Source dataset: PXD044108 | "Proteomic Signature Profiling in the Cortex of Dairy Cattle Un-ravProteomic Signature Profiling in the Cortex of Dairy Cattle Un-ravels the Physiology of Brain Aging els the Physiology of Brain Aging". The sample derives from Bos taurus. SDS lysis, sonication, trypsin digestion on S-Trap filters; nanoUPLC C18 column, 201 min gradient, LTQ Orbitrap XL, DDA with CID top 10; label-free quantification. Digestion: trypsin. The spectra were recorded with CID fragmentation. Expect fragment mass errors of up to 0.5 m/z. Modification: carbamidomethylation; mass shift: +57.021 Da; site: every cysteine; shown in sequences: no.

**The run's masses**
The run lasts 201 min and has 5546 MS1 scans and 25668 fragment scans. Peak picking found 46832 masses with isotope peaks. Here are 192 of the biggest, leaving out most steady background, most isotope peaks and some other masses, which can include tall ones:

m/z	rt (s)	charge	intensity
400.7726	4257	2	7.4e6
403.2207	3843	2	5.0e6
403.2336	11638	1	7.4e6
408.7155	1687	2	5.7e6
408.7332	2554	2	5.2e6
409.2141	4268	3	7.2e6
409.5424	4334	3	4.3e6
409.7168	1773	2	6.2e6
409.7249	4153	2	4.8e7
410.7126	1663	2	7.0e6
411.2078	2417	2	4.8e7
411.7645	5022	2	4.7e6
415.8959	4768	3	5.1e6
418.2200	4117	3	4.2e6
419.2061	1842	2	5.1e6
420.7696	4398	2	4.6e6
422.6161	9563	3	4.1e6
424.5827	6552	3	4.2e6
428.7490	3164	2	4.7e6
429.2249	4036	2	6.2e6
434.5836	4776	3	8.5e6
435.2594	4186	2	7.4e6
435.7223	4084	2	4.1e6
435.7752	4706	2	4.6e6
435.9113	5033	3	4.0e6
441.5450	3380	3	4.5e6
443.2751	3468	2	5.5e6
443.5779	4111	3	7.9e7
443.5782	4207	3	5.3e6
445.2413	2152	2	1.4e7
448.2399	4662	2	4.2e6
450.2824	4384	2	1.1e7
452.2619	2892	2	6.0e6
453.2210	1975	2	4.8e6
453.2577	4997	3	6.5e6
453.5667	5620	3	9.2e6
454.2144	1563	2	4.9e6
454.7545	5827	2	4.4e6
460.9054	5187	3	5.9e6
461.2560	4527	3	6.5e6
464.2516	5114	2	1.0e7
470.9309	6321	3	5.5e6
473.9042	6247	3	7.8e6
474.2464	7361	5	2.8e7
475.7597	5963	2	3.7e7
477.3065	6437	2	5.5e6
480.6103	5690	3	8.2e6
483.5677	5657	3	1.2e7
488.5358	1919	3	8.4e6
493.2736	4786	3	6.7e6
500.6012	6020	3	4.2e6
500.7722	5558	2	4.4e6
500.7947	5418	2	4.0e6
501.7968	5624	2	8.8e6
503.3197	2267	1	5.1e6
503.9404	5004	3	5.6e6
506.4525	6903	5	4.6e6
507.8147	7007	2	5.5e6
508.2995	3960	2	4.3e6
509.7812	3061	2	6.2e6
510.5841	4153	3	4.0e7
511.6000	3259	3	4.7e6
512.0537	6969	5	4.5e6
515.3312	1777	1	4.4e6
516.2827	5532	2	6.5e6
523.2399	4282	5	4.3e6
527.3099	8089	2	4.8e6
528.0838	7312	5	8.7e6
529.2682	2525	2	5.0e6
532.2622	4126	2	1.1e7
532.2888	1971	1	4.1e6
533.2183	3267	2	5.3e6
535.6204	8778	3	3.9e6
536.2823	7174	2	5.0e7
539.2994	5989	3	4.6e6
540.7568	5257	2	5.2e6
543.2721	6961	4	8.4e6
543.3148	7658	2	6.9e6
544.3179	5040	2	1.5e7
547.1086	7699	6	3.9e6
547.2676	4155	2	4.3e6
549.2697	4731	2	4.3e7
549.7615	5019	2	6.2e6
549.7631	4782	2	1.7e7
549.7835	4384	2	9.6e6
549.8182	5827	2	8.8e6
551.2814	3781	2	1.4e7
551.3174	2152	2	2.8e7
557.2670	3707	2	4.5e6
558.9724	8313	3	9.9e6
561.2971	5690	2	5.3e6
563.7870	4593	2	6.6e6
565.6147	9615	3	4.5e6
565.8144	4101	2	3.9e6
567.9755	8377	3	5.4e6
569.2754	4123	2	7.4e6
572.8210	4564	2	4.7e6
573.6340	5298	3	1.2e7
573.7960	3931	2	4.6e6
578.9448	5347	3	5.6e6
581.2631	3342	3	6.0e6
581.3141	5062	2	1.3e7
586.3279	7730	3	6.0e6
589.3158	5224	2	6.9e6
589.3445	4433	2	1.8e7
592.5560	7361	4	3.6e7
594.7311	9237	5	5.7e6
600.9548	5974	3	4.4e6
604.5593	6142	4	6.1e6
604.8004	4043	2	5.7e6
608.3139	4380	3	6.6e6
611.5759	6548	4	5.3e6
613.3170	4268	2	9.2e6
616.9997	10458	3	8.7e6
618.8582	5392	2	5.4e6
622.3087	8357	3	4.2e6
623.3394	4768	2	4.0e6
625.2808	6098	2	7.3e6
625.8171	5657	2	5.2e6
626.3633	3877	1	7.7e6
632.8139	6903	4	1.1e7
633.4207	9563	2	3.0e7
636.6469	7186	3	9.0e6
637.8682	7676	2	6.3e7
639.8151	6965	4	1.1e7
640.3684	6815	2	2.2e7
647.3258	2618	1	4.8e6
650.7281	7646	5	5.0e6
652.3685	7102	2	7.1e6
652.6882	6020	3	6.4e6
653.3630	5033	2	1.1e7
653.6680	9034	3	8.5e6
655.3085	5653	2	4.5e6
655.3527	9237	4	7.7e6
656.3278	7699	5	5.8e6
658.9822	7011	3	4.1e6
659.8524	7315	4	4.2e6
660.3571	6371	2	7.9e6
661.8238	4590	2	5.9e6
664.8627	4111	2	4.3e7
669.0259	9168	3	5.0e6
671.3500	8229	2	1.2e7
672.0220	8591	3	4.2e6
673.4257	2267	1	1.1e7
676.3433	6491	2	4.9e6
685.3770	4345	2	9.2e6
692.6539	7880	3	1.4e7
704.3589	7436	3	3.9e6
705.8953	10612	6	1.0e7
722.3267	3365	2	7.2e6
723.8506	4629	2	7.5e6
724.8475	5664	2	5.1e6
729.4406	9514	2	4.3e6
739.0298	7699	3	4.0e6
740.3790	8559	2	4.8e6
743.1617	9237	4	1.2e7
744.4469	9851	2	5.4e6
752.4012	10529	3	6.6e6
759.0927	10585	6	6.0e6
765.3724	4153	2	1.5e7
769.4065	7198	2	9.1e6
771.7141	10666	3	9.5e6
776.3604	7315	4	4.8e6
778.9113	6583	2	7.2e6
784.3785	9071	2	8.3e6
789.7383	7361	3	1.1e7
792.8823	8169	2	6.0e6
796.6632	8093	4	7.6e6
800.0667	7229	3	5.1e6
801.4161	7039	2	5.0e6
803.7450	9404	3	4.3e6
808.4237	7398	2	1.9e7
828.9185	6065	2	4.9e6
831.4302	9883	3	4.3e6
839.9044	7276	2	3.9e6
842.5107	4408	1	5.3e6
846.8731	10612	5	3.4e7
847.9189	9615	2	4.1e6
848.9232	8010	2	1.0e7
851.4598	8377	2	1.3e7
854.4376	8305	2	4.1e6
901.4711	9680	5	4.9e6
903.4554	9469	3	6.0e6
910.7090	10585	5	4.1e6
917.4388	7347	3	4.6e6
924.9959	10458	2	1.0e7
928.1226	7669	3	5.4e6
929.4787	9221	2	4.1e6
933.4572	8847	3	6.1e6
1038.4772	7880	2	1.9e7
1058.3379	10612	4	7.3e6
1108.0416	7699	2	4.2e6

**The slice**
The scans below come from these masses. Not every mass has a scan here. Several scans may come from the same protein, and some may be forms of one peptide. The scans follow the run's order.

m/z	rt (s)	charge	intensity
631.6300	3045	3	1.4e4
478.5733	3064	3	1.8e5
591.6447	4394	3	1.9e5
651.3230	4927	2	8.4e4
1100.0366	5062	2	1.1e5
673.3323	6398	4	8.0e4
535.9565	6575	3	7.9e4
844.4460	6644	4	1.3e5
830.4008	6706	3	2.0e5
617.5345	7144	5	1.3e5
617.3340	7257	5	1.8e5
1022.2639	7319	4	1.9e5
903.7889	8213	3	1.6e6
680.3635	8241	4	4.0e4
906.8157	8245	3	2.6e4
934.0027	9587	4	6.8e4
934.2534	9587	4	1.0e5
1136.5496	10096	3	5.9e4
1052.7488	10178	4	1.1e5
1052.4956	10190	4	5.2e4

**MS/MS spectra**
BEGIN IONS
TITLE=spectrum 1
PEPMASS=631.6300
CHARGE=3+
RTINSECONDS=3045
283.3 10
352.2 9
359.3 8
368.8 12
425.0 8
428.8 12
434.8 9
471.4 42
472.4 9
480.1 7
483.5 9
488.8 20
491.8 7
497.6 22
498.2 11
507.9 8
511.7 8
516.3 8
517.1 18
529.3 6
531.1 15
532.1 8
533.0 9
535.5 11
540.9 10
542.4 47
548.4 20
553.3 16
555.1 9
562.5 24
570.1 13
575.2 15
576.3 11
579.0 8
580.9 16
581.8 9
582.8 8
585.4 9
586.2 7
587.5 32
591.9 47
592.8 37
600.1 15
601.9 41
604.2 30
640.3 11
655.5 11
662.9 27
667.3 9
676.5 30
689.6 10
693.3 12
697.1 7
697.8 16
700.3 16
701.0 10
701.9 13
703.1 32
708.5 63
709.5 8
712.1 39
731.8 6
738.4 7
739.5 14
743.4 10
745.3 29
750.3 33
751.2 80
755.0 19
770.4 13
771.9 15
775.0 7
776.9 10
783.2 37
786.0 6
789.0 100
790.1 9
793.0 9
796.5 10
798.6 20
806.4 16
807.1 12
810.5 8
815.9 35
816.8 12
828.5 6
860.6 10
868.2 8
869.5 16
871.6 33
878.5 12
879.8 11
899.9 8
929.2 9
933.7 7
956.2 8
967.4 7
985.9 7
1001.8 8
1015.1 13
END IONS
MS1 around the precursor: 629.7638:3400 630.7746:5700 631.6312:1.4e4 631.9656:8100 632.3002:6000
Peak identities:
mz,ion
471.4,y4
542.4,y5 +A
655.5,y6 +I
770.4,y7 +D
507.9,y9++ +DE
878.5,y16++
676.5,b12++
712.1,b13++ +A
703.1,b13-H2O++
562.5,b10++ or b5
472.4,y4 iso1
Best candidate: HSSLHTESDEDIAPAQR
P(correct): 0.99
Other contenders: nothing close
Source protein: AP-3 complex subunit delta-1 (AP3D1, Q865S1)

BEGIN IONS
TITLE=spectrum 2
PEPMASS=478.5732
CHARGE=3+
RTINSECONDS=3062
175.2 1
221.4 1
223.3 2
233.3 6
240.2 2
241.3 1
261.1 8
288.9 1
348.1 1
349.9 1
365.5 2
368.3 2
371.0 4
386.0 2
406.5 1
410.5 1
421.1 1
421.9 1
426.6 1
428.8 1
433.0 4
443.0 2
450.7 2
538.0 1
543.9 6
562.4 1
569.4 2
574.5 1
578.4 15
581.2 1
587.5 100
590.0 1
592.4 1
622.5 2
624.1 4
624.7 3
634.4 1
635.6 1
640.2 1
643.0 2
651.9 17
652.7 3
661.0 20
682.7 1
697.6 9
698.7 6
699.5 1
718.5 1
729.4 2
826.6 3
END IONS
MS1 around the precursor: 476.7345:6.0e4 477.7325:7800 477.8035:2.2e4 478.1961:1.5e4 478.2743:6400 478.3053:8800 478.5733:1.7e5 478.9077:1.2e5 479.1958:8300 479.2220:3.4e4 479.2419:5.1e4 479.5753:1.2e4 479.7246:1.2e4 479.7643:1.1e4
Peak identities:
mz,ion
543.9,y10++
587.5,y11++ +S
661.0,y12++ +F
261.1,b2 +IF
578.4,y11-H2O++
651.9,y12-H2O++
233.3,a2
Best candidate: IFSGSSHQDLSQK
P(correct): 0.25
Other contenders: KCSSGGASLAAGPGGR via the M+1 peak 0.25; MFLWQREGPGGR 0.20
Different peptides fit this precursor.
Source protein: Ribose-phosphate pyrophosphokinase 1 (PRPS1, Q2HJ58), if the peptide is right

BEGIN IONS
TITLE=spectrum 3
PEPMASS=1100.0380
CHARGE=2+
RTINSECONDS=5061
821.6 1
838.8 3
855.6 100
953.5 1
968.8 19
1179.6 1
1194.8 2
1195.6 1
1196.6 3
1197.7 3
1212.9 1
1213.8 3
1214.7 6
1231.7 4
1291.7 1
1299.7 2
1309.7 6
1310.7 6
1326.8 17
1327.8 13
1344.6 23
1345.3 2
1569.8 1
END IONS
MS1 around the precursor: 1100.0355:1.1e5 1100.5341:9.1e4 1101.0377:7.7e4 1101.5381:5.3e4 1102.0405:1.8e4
Peak identities:
mz,ion
855.6,y7
968.8,y8 +I
1231.7,b11
1344.6,b12 +I
1213.8,b11-H2O
1214.7,b11-NH3
1326.8,b12-H2O
Best candidate: NTNDANSCQIIIPQNQVNR
P(correct): 0.60
Other contenders: nothing close
Source protein: Rab GDP dissociation inhibitor alpha (GDI1, P21856) (or a close relative), if the peptide is right

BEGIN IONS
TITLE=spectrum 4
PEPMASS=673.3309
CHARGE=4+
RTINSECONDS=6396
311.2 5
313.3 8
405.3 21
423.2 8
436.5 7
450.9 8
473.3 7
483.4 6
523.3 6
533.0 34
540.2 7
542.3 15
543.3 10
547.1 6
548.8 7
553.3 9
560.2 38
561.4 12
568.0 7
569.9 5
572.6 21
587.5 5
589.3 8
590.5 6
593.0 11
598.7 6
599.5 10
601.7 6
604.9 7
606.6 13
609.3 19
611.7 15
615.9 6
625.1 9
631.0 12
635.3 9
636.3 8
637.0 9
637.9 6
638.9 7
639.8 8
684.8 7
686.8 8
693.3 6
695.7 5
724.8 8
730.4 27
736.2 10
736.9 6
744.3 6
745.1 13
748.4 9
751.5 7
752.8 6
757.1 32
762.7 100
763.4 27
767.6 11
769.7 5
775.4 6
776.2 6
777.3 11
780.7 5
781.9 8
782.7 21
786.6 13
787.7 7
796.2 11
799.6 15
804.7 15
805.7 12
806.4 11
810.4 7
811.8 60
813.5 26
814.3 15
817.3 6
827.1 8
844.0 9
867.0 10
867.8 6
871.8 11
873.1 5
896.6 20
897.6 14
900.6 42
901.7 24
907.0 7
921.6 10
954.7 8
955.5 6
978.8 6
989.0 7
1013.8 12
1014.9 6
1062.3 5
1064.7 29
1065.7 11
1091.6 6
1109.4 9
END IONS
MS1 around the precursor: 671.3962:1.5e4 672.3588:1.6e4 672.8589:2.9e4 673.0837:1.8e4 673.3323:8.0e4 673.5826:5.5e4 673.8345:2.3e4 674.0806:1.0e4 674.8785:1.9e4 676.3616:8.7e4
Peak identities:
mz,ion
473.3,y3 +YYK
896.6,y7
1064.7,y9 +PA
533.0,y9++
811.8,y21+++
405.3,b3 +CPF
589.3,b5 +PS
638.9,b11++
897.6,y7 iso1
1065.7,y9 iso1
Best candidate: CPFPSRPDN[Deamidated]GFVNHPANPVLYYK
P(correct): 0.35
Other contenders: CPFPSRPDNGFVN[Deamidated]HPANPVLYYK 0.30; CPFPSRPDNGFVNHPANPVLYYK via the M+1 peak 0.15; CPFPSRPDNGFVNHPAN[Deamidated]PVLYYK 0.10
Source protein: Beta-2-glycoprotein 1 (APOH, P17690)

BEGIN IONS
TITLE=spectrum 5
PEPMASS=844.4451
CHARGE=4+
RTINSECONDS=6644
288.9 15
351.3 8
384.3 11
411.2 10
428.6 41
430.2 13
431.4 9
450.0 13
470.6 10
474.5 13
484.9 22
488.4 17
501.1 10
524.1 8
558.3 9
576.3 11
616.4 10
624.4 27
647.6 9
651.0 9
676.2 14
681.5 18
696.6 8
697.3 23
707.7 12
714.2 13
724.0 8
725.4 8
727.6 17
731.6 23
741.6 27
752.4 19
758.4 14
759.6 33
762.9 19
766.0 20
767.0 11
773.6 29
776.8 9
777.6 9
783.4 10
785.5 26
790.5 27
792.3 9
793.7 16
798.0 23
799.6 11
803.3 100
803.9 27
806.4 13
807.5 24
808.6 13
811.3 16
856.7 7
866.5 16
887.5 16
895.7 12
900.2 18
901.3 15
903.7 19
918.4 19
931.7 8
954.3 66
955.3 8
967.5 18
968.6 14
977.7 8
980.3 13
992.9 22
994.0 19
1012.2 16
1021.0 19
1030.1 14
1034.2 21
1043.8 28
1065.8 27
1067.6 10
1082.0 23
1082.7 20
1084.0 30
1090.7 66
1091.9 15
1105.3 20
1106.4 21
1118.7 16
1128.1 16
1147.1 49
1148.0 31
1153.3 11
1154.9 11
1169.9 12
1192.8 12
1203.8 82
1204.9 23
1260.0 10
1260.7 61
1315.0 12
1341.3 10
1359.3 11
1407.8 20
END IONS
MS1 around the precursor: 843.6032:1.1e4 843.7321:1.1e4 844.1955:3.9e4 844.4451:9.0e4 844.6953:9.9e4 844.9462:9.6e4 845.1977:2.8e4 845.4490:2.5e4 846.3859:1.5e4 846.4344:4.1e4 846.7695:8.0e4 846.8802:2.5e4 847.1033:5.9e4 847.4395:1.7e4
Peak identities:
mz,ion
758.4,y6
428.6,y7++ +P
1090.7,b19++
1147.1,b20++ +I
1203.8,b21++ +I
Best candidate: IICILSHPIKNTNDANSCQIIIPQNQVNR via the M+1 peak
P(correct): 0.25
Other contenders: IICILSHPIKN[Deamidated]TNDANSCQIIIPQNQVNR 0.25; IICILSHPIKNTN[Deamidated]DANSCQIIIPQNQVNR 0.15; IICILSHPIKNTNDAN[Deamidated]SCQIIIPQNQVNR 0.10
Source protein: Rab GDP dissociation inhibitor alpha (GDI1, P21856), if the peptide is right

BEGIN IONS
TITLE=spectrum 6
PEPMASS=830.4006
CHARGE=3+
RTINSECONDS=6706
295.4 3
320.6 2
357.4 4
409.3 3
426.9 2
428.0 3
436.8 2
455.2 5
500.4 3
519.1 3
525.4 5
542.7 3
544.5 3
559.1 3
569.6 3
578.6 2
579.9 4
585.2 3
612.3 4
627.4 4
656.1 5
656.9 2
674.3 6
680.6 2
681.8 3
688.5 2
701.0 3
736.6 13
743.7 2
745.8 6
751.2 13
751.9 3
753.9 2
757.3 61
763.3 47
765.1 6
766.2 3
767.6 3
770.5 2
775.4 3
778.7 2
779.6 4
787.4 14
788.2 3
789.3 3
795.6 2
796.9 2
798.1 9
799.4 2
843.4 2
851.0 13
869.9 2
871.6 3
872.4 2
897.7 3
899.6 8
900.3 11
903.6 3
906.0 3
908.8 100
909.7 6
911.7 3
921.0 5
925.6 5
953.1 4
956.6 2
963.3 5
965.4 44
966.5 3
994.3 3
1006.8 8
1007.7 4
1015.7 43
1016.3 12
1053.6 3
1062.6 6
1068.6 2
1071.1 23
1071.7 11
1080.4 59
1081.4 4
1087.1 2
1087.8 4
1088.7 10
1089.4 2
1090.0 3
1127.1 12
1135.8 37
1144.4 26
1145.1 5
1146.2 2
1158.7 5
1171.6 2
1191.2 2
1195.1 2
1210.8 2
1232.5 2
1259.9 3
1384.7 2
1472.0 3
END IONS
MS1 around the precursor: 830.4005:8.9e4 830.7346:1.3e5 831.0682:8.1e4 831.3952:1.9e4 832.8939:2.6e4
Peak identities:
mz,ion
770.5,y7
871.6,y8 +T
1158.7,y11 +ASE
579.9,y11++
701.0,y13++ +NQ
851.0,y16++ +QTA
908.8,y17++ +D
965.4,y18++ +I
1015.7,y19++ +T
1080.4,y20++ +E
1144.4,y21++ +Q
763.3,y21+++
674.3,b6
789.3,b7 +D
1089.4,b10 +QTA
757.3,y21-H2O+++
736.6,y14++ or b14-H2O++
900.3,b8-NH3 or y17-NH3++
Best candidate: TTQETIDQTANQASETFSGFGKK
P(correct): 0.99
Other contenders: nothing close
Source protein: Adiposis regulatory factor (ADIRF, Q2NKR5)

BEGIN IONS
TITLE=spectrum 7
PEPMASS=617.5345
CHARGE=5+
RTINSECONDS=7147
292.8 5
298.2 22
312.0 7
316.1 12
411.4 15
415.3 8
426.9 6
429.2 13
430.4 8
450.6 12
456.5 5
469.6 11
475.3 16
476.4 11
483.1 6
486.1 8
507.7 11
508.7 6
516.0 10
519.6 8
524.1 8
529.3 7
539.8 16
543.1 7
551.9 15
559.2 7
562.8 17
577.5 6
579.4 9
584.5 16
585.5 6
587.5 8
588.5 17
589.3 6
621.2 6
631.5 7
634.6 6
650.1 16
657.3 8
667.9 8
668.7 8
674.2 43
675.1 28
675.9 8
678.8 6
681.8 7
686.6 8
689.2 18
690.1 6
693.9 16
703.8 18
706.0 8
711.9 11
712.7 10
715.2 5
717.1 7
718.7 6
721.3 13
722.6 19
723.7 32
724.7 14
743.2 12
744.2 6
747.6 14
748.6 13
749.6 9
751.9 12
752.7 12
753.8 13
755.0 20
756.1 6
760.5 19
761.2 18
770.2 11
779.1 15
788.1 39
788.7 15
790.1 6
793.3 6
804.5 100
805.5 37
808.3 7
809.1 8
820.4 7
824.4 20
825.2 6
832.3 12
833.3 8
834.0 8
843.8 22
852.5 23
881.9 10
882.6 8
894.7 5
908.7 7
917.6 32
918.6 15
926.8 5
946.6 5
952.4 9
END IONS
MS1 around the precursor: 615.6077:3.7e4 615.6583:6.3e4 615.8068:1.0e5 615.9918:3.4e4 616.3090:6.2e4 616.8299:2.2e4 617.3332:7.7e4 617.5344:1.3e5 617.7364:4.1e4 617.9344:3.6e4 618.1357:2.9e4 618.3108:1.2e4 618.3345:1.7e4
Peak identities:
mz,ion
584.5,y5
721.3,y6 +H
946.6,y8 +PQ
674.2,y11++ +DER
723.7,y12++ +V
788.1,y13++ +E
908.7,y15++ +LQ
312.0,b3 +PVD
755.0,b14++
917.6,b17-H2O++
952.4,b9-H2O or y16++
585.5,y5 iso1
Best candidate: PVDLSKWSGPLSLQEVDERPQHPLQVK via the M+1 peak
P(correct): 0.55
Other contenders: PVDLSKWSGPLSLQ[Deamidated]EVDERPQHPLQVK 0.25
The 1 Da shift has two readings: isotope or deamidation.
Source protein: Phosphatidylethanolamine-binding protein 1 (PEBP1, P13696), if the peptide is right

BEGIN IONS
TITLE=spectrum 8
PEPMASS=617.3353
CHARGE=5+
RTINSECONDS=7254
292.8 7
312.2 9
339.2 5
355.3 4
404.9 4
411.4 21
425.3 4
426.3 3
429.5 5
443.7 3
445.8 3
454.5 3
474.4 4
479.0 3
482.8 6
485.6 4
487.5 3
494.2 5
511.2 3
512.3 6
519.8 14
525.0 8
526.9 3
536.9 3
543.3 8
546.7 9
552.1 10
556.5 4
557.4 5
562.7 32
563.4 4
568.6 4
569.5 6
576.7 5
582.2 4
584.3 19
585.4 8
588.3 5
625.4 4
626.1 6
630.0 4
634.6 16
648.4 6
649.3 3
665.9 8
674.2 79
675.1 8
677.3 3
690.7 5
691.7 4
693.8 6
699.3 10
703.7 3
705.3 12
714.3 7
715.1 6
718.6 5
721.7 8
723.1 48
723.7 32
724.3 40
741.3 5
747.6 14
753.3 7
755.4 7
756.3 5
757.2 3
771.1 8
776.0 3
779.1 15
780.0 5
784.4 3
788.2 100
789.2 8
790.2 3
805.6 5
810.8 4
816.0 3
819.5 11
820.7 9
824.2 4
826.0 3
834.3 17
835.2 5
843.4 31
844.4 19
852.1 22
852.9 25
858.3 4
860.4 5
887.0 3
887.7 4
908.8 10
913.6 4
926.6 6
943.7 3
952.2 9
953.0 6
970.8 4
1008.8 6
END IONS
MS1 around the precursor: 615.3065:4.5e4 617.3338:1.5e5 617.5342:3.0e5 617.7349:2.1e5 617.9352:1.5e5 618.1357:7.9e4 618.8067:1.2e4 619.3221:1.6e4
Peak identities:
mz,ion
487.5,y4
584.3,y5 +P
552.1,y9++
674.2,y11++ +DE
723.7,y12++ +V
852.1,y14++ +QE
908.8,y15++ +L
952.2,y16++ +S
705.3,y18+++ +PL
724.3,y19+++ +G
312.2,b3 +PVD
512.3,b5 +LS
913.6,b8 +KWS
634.6,b12++
819.5,b15++ +LQE
779.1,y13-H2O++
788.2,y13++ or b21+++
585.4,y5 iso1
Best candidate: PVDLSKWSGPLSLQEVDERPQHPLQVK
P(correct): 0.99
Other contenders: nothing close
Source protein: Phosphatidylethanolamine-binding protein 1 (PEBP1, P13696)

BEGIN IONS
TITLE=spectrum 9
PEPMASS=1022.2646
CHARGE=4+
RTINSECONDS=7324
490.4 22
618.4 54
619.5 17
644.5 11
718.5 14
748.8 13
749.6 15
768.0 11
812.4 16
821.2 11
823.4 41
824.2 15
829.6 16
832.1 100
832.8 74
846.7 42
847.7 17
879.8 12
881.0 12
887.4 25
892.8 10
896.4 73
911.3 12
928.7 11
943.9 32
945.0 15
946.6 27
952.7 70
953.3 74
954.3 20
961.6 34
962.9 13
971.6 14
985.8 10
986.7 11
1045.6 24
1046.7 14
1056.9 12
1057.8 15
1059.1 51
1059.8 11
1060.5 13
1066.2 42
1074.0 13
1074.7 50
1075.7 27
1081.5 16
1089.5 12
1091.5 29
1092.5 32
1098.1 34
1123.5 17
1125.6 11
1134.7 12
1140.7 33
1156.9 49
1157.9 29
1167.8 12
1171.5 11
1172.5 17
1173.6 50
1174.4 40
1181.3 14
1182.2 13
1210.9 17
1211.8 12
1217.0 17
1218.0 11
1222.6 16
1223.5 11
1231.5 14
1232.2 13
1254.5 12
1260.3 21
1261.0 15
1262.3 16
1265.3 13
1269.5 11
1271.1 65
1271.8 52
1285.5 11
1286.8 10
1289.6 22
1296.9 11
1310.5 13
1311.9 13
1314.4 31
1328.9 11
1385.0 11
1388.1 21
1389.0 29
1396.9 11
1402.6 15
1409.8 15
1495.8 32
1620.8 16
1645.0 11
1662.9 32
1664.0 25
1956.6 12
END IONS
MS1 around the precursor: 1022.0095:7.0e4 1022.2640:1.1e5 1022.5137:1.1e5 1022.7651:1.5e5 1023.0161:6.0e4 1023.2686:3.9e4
Peak identities:
mz,ion
618.4,y5
846.7,y7 +ID
961.6,y8 +D
1074.7,y9 +I
1409.8,y12 +VHV
1662.9,y15 +PGV
832.1,y15++
896.4,y16++ +K
952.7,y17++ +L
1123.5,y20++ +DLI
1231.5,y22++ +TD
1059.1,y28+++
1140.7,y30+++ +ED
911.3,b8
1396.9,b12
1495.8,b13 +V
1261.0,b22++
1620.8,b29++
1156.9,b31+++ +ID
1271.1,b34+++ +RGE
829.6,y7-NH3
1645.0,y15-H2O
1091.5,b19++ or y29-H2O+++
1173.6,y10 or y31+++
619.5,y5 iso1
847.7,y7 iso1
1075.7,y9 iso1
1664.0,y15 iso1
Best candidate: GSYMEVEDNRSQVETDDLILKPGVVHVIDIDRGEEK via the M+1 peak
P(correct): 0.45
Other contenders: GSYMEVEDN[Deamidated]RSQVETDDLILKPGVVHVIDIDRGEEK 0.10
Source protein: Aquaporin-4 (AQP4, O77750), if the peptide is right

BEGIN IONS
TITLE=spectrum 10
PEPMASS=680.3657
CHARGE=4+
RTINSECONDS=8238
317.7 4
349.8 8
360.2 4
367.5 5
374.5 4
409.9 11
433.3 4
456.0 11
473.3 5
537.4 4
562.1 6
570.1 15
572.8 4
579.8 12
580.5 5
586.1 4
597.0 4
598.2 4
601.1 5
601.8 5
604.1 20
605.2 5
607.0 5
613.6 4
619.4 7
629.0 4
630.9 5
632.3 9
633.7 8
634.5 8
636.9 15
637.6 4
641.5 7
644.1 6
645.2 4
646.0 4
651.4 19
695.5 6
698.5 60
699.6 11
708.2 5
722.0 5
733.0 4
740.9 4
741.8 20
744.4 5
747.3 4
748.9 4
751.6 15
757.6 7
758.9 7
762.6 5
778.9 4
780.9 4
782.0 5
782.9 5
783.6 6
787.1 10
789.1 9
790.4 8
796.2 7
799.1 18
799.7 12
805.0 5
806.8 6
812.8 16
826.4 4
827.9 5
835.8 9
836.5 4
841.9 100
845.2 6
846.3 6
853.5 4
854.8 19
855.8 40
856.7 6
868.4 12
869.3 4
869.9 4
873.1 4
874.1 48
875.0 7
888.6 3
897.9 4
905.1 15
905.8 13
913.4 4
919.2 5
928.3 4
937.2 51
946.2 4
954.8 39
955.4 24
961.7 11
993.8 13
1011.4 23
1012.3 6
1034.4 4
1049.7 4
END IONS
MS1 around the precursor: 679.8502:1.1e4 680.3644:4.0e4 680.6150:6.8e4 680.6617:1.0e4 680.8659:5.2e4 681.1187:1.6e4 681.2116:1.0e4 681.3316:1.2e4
Peak identities:
mz,ion
698.5,y6
349.8,y6++
741.8,y13++
799.1,y14++ +D
855.8,y15++ +L
937.2,y16++ +Y
993.8,y17++ +L
841.9,y22+++
874.1,y23+++ +P
854.8,b15++
954.8,b17++ +EA
636.9,b17+++
789.1,b14-H2O++ or y20+++
1011.4,y9 or b18++
699.6,y6 iso1
Best candidate: VPSAIHQLYLDSNRIEAIPSGYFK
P(correct): 0.99
Other contenders: nothing close
Source protein: Prolargin (PRELP, Q9GKN8)

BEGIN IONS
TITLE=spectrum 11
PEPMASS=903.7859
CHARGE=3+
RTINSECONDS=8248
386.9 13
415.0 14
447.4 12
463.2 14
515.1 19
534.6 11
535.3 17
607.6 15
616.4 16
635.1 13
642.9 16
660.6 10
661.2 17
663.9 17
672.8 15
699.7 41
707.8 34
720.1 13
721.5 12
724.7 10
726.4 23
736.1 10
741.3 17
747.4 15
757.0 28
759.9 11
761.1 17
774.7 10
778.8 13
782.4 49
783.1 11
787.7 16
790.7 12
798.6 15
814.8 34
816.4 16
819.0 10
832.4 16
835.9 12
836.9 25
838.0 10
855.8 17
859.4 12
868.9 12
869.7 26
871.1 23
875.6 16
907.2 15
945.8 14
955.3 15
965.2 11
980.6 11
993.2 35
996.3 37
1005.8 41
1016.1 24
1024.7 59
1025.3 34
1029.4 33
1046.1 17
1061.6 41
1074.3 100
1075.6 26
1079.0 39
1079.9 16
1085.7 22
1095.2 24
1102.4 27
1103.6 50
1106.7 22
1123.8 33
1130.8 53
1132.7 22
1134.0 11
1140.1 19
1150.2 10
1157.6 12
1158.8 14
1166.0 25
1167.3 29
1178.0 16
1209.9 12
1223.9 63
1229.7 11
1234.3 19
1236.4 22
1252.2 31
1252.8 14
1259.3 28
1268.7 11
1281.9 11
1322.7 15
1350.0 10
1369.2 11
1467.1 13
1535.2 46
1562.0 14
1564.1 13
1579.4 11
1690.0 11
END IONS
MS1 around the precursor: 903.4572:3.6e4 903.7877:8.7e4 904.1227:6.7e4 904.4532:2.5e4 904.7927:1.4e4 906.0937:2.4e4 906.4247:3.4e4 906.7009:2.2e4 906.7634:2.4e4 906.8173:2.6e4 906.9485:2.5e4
Peak identities:
mz,ion
699.7,y6
1103.6,y9 +CDE
672.8,y11++ +LK
721.5,y12++ +P
814.8,y14++ +EG
1024.7,y17++ +YEQ
1074.3,y18++ +V
1130.8,y19++ +L
1223.9,y20++ +W
816.4,y20+++
661.2,b5
1005.8,b16++
1167.3,b19++ +PIL
Best candidate: YVWLVYEQEGPLKCDEPILSNR via the M+1 peak
P(correct): 0.50
Other contenders: YVWLVYEQ[Deamidated]EGPLKCDEPILSNR 0.35
The 1 Da shift has two readings: isotope or deamidation.
Source protein: Phosphatidylethanolamine-binding protein 1 (PEBP1, P13696)

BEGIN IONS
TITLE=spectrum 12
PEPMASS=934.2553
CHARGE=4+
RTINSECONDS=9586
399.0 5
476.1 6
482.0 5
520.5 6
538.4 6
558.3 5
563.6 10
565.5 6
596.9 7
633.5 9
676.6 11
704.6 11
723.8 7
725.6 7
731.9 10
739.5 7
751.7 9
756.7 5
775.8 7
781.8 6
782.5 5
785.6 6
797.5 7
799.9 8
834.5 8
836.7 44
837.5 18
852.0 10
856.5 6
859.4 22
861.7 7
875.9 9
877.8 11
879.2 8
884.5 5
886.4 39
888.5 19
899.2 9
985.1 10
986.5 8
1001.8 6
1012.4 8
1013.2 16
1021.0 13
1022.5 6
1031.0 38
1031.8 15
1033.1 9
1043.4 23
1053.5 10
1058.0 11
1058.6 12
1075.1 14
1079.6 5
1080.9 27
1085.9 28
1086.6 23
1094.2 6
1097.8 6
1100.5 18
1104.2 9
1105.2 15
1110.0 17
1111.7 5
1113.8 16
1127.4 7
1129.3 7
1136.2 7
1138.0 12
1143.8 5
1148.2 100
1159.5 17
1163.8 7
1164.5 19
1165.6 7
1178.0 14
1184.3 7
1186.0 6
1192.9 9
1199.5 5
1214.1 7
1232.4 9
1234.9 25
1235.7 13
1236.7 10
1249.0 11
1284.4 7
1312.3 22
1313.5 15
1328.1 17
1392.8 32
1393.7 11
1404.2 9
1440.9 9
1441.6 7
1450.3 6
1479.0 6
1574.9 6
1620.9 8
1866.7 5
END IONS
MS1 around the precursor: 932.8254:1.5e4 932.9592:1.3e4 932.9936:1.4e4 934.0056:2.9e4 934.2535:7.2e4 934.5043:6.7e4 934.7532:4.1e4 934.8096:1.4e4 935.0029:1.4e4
Peak identities:
mz,ion
538.4,y4
731.9,y13++
886.4,y16++ +VPL
986.5,y18++ +LS
1100.5,y20++ +ID
1164.5,y21++ +Q
1214.1,y22++ +V
1312.3,y24++ +PV
1001.8,y27+++ +EHI
1110.0,y31+++
1148.2,y32+++ +D
1031.0,b19++
1079.6,b20++ +P
1136.2,b21++ +L
1440.9,b27++
558.3,b5-NH3
836.7,y15++ or y23-H2O+++
Best candidate: YQDAPGVEHIPVVQIDLSVPLKVPGMPLSDQ[Deamidated]YVK via the M+1 peak
P(correct): 0.50
Other contenders: YQDAPGVEHIPVVQIDLSVPLKVPGMPLSDQYVK via the M+2 peak 0.30; YQDAPGVEHIPVVQ[Deamidated]IDLSVPLKVPGMPLSDQYVK via the M+1 peak 0.05
The 1 Da shift has two readings: isotope or deamidation.
Source protein: AP-3 complex subunit delta-1 (AP3D1, Q865S1)

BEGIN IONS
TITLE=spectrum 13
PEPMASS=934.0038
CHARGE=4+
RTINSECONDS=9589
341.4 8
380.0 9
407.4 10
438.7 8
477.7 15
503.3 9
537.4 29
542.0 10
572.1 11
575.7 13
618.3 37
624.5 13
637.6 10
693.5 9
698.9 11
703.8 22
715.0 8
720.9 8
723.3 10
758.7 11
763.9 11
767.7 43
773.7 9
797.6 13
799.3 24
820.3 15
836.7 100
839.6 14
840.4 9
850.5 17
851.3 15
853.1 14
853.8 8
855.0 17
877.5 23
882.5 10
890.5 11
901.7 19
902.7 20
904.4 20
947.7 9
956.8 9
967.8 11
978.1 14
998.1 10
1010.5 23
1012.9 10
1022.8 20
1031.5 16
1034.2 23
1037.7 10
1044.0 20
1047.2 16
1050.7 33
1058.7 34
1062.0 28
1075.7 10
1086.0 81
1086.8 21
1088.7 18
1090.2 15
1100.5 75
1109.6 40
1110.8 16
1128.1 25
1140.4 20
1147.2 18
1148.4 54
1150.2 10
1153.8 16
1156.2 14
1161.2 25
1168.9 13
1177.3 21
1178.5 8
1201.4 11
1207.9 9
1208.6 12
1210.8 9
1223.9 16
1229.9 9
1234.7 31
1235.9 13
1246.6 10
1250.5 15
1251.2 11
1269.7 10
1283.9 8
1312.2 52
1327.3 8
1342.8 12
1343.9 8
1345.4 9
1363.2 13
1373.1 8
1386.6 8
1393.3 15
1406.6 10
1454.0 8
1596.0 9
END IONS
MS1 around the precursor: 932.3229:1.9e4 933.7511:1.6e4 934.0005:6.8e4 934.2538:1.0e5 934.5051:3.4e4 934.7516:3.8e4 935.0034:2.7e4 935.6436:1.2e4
Peak identities:
mz,ion
537.4,y4
1234.7,y11
618.3,y11++
1100.5,y20++
1312.2,y24++
1086.0,y30+++
1109.6,y31+++ +A
1208.6,b11
1406.6,b13 +VV
767.7,b14++ +Q
1031.5,b19++
1250.5,b23++
1327.3,b25++ +PG
836.7,y15++ or y23-H2O+++
1235.9,y11 iso1
Best candidate: YQ[Deamidated]DAPGVEHIPVVQIDLSVPLKVPGMPLSDQYVK
P(correct): 0.15
Other contenders: YQDAPGVEHIPVVQIDLSVPLKVPGMPLSDQYVK via the M+1 peak 0.10; YQDAPGVEHIPVVQ[Deamidated]IDLSVPLKVPGMPLSDQYVK 0.10; YQDAPGVEHIPVVQIDLSVPLKVPGMPLSDQ[Deamidated]YVK 0.10
Source protein: AP-3 complex subunit delta-1 (AP3D1, Q865S1), if the peptide is right

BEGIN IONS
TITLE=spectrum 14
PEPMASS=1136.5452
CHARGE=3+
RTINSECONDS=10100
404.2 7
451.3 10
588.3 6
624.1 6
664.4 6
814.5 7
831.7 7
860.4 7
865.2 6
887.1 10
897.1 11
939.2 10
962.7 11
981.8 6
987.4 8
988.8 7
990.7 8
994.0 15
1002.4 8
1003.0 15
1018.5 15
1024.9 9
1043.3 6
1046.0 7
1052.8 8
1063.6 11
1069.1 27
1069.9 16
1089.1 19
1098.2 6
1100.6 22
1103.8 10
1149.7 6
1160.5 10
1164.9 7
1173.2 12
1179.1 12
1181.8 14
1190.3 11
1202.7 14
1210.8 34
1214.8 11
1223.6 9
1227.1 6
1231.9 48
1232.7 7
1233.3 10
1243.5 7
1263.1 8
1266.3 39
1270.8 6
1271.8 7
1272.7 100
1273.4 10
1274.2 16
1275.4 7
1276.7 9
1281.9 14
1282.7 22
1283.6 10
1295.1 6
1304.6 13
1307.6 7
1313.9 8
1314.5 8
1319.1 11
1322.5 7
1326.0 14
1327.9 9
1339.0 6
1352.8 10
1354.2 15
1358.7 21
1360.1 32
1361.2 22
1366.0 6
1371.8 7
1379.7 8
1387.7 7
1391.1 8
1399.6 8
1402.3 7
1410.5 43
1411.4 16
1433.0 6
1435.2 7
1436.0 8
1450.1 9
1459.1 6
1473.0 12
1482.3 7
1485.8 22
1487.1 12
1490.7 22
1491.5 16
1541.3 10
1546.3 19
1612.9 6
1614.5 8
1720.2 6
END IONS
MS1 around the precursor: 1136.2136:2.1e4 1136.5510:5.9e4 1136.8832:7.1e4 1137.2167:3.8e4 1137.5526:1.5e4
Peak identities:
mz,ion
451.3,y3 +M[Oxidation]ER
1371.8,y13
1485.8,y15 +GG
860.4,y17++ +SF
1210.8,y23++
1360.1,y26++ +GLQ[Deamidated]
1410.5,y27++ +T
1490.7,y28++ +C
588.3,b5
990.7,b18++
1098.2,b21++ +GGT
1173.2,y22-H2O++
1266.3,y24-H2O++
1387.7,b13-NH3
1089.1,b21-H2O++
Best candidate: LADQCTGLQ[Deamidated]GFLVFHSFGGGTGSGFTSLLM[Oxidation]ER
P(correct): 0.35
Other contenders: LADQCTGLQGFLVFHSFGGGTGSGFTSLLM[Oxidation]ER via the M+1 peak 0.15
Source protein: Tubulin alpha-1B chain (P81947) (or a close relative), if the peptide is right

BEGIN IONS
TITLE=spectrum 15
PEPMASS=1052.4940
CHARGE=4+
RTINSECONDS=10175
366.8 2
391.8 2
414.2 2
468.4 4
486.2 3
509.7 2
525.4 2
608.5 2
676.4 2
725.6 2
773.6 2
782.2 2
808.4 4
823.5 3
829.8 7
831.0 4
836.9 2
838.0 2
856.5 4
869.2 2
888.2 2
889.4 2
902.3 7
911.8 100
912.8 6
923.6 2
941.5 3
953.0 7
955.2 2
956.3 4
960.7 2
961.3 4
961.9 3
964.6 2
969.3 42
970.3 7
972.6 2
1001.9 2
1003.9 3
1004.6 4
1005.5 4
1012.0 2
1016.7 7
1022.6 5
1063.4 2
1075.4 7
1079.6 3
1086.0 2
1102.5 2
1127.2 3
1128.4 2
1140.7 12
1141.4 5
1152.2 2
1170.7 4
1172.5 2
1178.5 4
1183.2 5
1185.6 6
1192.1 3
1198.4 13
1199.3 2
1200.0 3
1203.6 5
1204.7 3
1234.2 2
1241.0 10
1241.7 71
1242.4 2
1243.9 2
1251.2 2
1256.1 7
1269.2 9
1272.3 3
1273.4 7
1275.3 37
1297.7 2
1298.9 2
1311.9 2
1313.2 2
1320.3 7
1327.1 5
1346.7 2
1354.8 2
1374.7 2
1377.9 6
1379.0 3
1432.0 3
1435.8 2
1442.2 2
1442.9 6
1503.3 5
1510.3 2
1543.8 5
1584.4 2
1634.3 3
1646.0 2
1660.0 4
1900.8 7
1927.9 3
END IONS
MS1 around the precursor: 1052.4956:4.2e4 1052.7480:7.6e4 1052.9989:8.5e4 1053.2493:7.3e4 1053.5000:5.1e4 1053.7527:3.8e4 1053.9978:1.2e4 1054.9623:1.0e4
Peak identities:
mz,ion
676.4,y6
823.5,y7 +F
1297.7,y11
911.8,y16++
969.3,y17++ +D
1140.7,y20++ +MVL
1198.4,y21++ +D
1320.3,y23++ +ED
1377.9,y24++ +D
1584.4,y27++ +YSY
1241.0,y33+++
1275.3,y34+++ +T
486.2,b5
941.5,b10
1203.6,b12 +VY
1927.9,b18
1079.6,b20++ +MV
1269.2,y34-H2O+++
808.4,b9-H2O
1435.8,b14-H2O
1204.7,b12 iso1
Best candidate: LGTITPDGADVYSYDEDDMVLDPNLAEHLSHFGIDMLK
P(correct): 0.99
Other contenders: nothing close
Source protein: Ubiquitin carboxyl-terminal hydrolase (USP5, F1N3P2)

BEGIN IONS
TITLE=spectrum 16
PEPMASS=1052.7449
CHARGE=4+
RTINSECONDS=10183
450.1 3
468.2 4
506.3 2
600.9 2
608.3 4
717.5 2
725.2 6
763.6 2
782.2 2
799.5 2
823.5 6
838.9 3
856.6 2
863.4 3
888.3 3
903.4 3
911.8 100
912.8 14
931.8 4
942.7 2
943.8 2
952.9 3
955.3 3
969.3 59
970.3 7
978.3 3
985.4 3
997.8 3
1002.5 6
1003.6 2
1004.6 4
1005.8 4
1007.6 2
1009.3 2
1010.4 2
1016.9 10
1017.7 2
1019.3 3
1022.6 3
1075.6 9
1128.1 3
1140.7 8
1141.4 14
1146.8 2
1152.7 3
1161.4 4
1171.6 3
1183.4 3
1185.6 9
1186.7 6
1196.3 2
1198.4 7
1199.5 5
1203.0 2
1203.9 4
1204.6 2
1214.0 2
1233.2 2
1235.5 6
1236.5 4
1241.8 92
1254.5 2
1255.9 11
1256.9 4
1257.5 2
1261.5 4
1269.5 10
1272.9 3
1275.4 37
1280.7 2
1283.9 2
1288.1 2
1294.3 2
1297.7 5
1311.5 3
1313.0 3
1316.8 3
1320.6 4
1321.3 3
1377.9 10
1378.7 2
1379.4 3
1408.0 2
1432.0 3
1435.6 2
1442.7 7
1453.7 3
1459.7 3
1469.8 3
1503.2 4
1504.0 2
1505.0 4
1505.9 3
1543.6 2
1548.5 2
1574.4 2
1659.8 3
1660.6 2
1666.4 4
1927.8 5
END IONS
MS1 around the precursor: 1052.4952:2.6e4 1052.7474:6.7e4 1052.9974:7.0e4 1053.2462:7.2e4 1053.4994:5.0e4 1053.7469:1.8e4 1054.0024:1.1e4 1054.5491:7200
Relative to scan 15, the neutral mass is about 1.00 Da heavier. Shared peaks include that scan's b18, y7, y11, y16++, y17++, y23++, y24++ and y34+++.
Peak identities:
mz,ion
506.3,y4
823.5,y7 +FGI
1297.7,y11
911.8,y16++
969.3,y17++ +D
1075.6,y19++ +VL
1141.4,y20++ +M
1255.9,y22++ +DD
1320.6,y23++ +E
1377.9,y24++ +D
1459.7,y25++ +Y
1503.2,y26++ +S
1275.4,y34+++
1453.7,b14
1927.8,b18
1269.5,y34-H2O+++
1022.6,b11-H2O
1185.6,b12-H2O
1241.8,y33+++ or b23++
1186.7,b12-H2O iso1
Best candidate: LGTITPDGADVYSYDEDDMVLDPN[Deamidated]LAEHLSHFGIDMLK
P(correct): 0.85
Other contenders: nothing close
Source protein: Ubiquitin carboxyl-terminal hydrolase (USP5, F1N3P2)

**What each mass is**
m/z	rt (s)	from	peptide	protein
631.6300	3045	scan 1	HSSLHTESDEDIAPAQR	AP3D1
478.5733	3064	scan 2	IFSGSSHQDLSQK (only a guess)	PRPS1, if the peptide is right
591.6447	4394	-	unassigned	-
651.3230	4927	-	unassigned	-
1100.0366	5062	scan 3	NTNDANSCQIIIPQNQVNR (uncertain)	GDI1 (or a close relative), if the peptide is right
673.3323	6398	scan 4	CPFPSRPDN[Deamidated]GFVNHPANPVLYYK (modification uncertain)	APOH
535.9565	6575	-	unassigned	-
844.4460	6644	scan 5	IICILSHPIKNTNDANSCQIIIPQNQVNR via the M+1 peak (only a guess)	GDI1, if the peptide is right
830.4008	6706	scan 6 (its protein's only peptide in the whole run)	TTQETIDQTANQASETFSGFGKK	ADIRF (rests on one peptide)
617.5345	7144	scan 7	PVDLSKWSGPLSLQEVDERPQHPLQVK via the M+1 peak (uncertain)	PEBP1, if the peptide is right
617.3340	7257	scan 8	PVDLSKWSGPLSLQEVDERPQHPLQVK	PEBP1
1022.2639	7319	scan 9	GSYMEVEDNRSQVETDDLILKPGVVHVIDIDRGEEK via the M+1 peak (only a guess)	AQP4, if the peptide is right
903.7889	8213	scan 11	YVWLVYEQEGPLKCDEPILSNR via the M+1 peak (uncertain)	PEBP1
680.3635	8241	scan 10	VPSAIHQLYLDSNRIEAIPSGYFK	PRELP
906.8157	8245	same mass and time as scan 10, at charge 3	VPSAIHQLYLDSNRIEAIPSGYFK	PRELP
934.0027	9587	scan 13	YQ[Deamidated]DAPGVEHIPVVQIDLSVPLKVPGMPLSDQYVK (only a guess)	AP3D1, if the peptide is right
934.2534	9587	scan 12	YQDAPGVEHIPVVQIDLSVPLKVPGMPLSDQ[Deamidated]YVK via the M+1 peak (uncertain)	AP3D1
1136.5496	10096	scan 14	LADQCTGLQ[Deamidated]GFLVFHSFGGGTGSGFTSLLM[Oxidation]ER (only a guess)	Tubulin alpha-1B chain (P81947) (or a close relative), if the peptide is right
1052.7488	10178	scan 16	LGTITPDGADVYSYDEDDMVLDPN[Deamidated]LAEHLSHFGIDMLK	USP5
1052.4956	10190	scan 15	LGTITPDGADVYSYDEDDMVLDPNLAEHLSHFGIDMLK	USP5

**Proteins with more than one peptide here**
- Scans 1 and 12: 2 peptides of AP-3 complex subunit delta-1 (AP3D1, Q865S1). These scans cover residues 693-726 and 757-773 of its 1207 residues. Scan 13 may belong here too.
- Scans 8 and 11: 2 peptides of Phosphatidylethanolamine-binding protein 1 (PEBP1, P13696). These scans cover residues 2-28 and 120-141 of its 187 residues. Scan 7 may belong here too.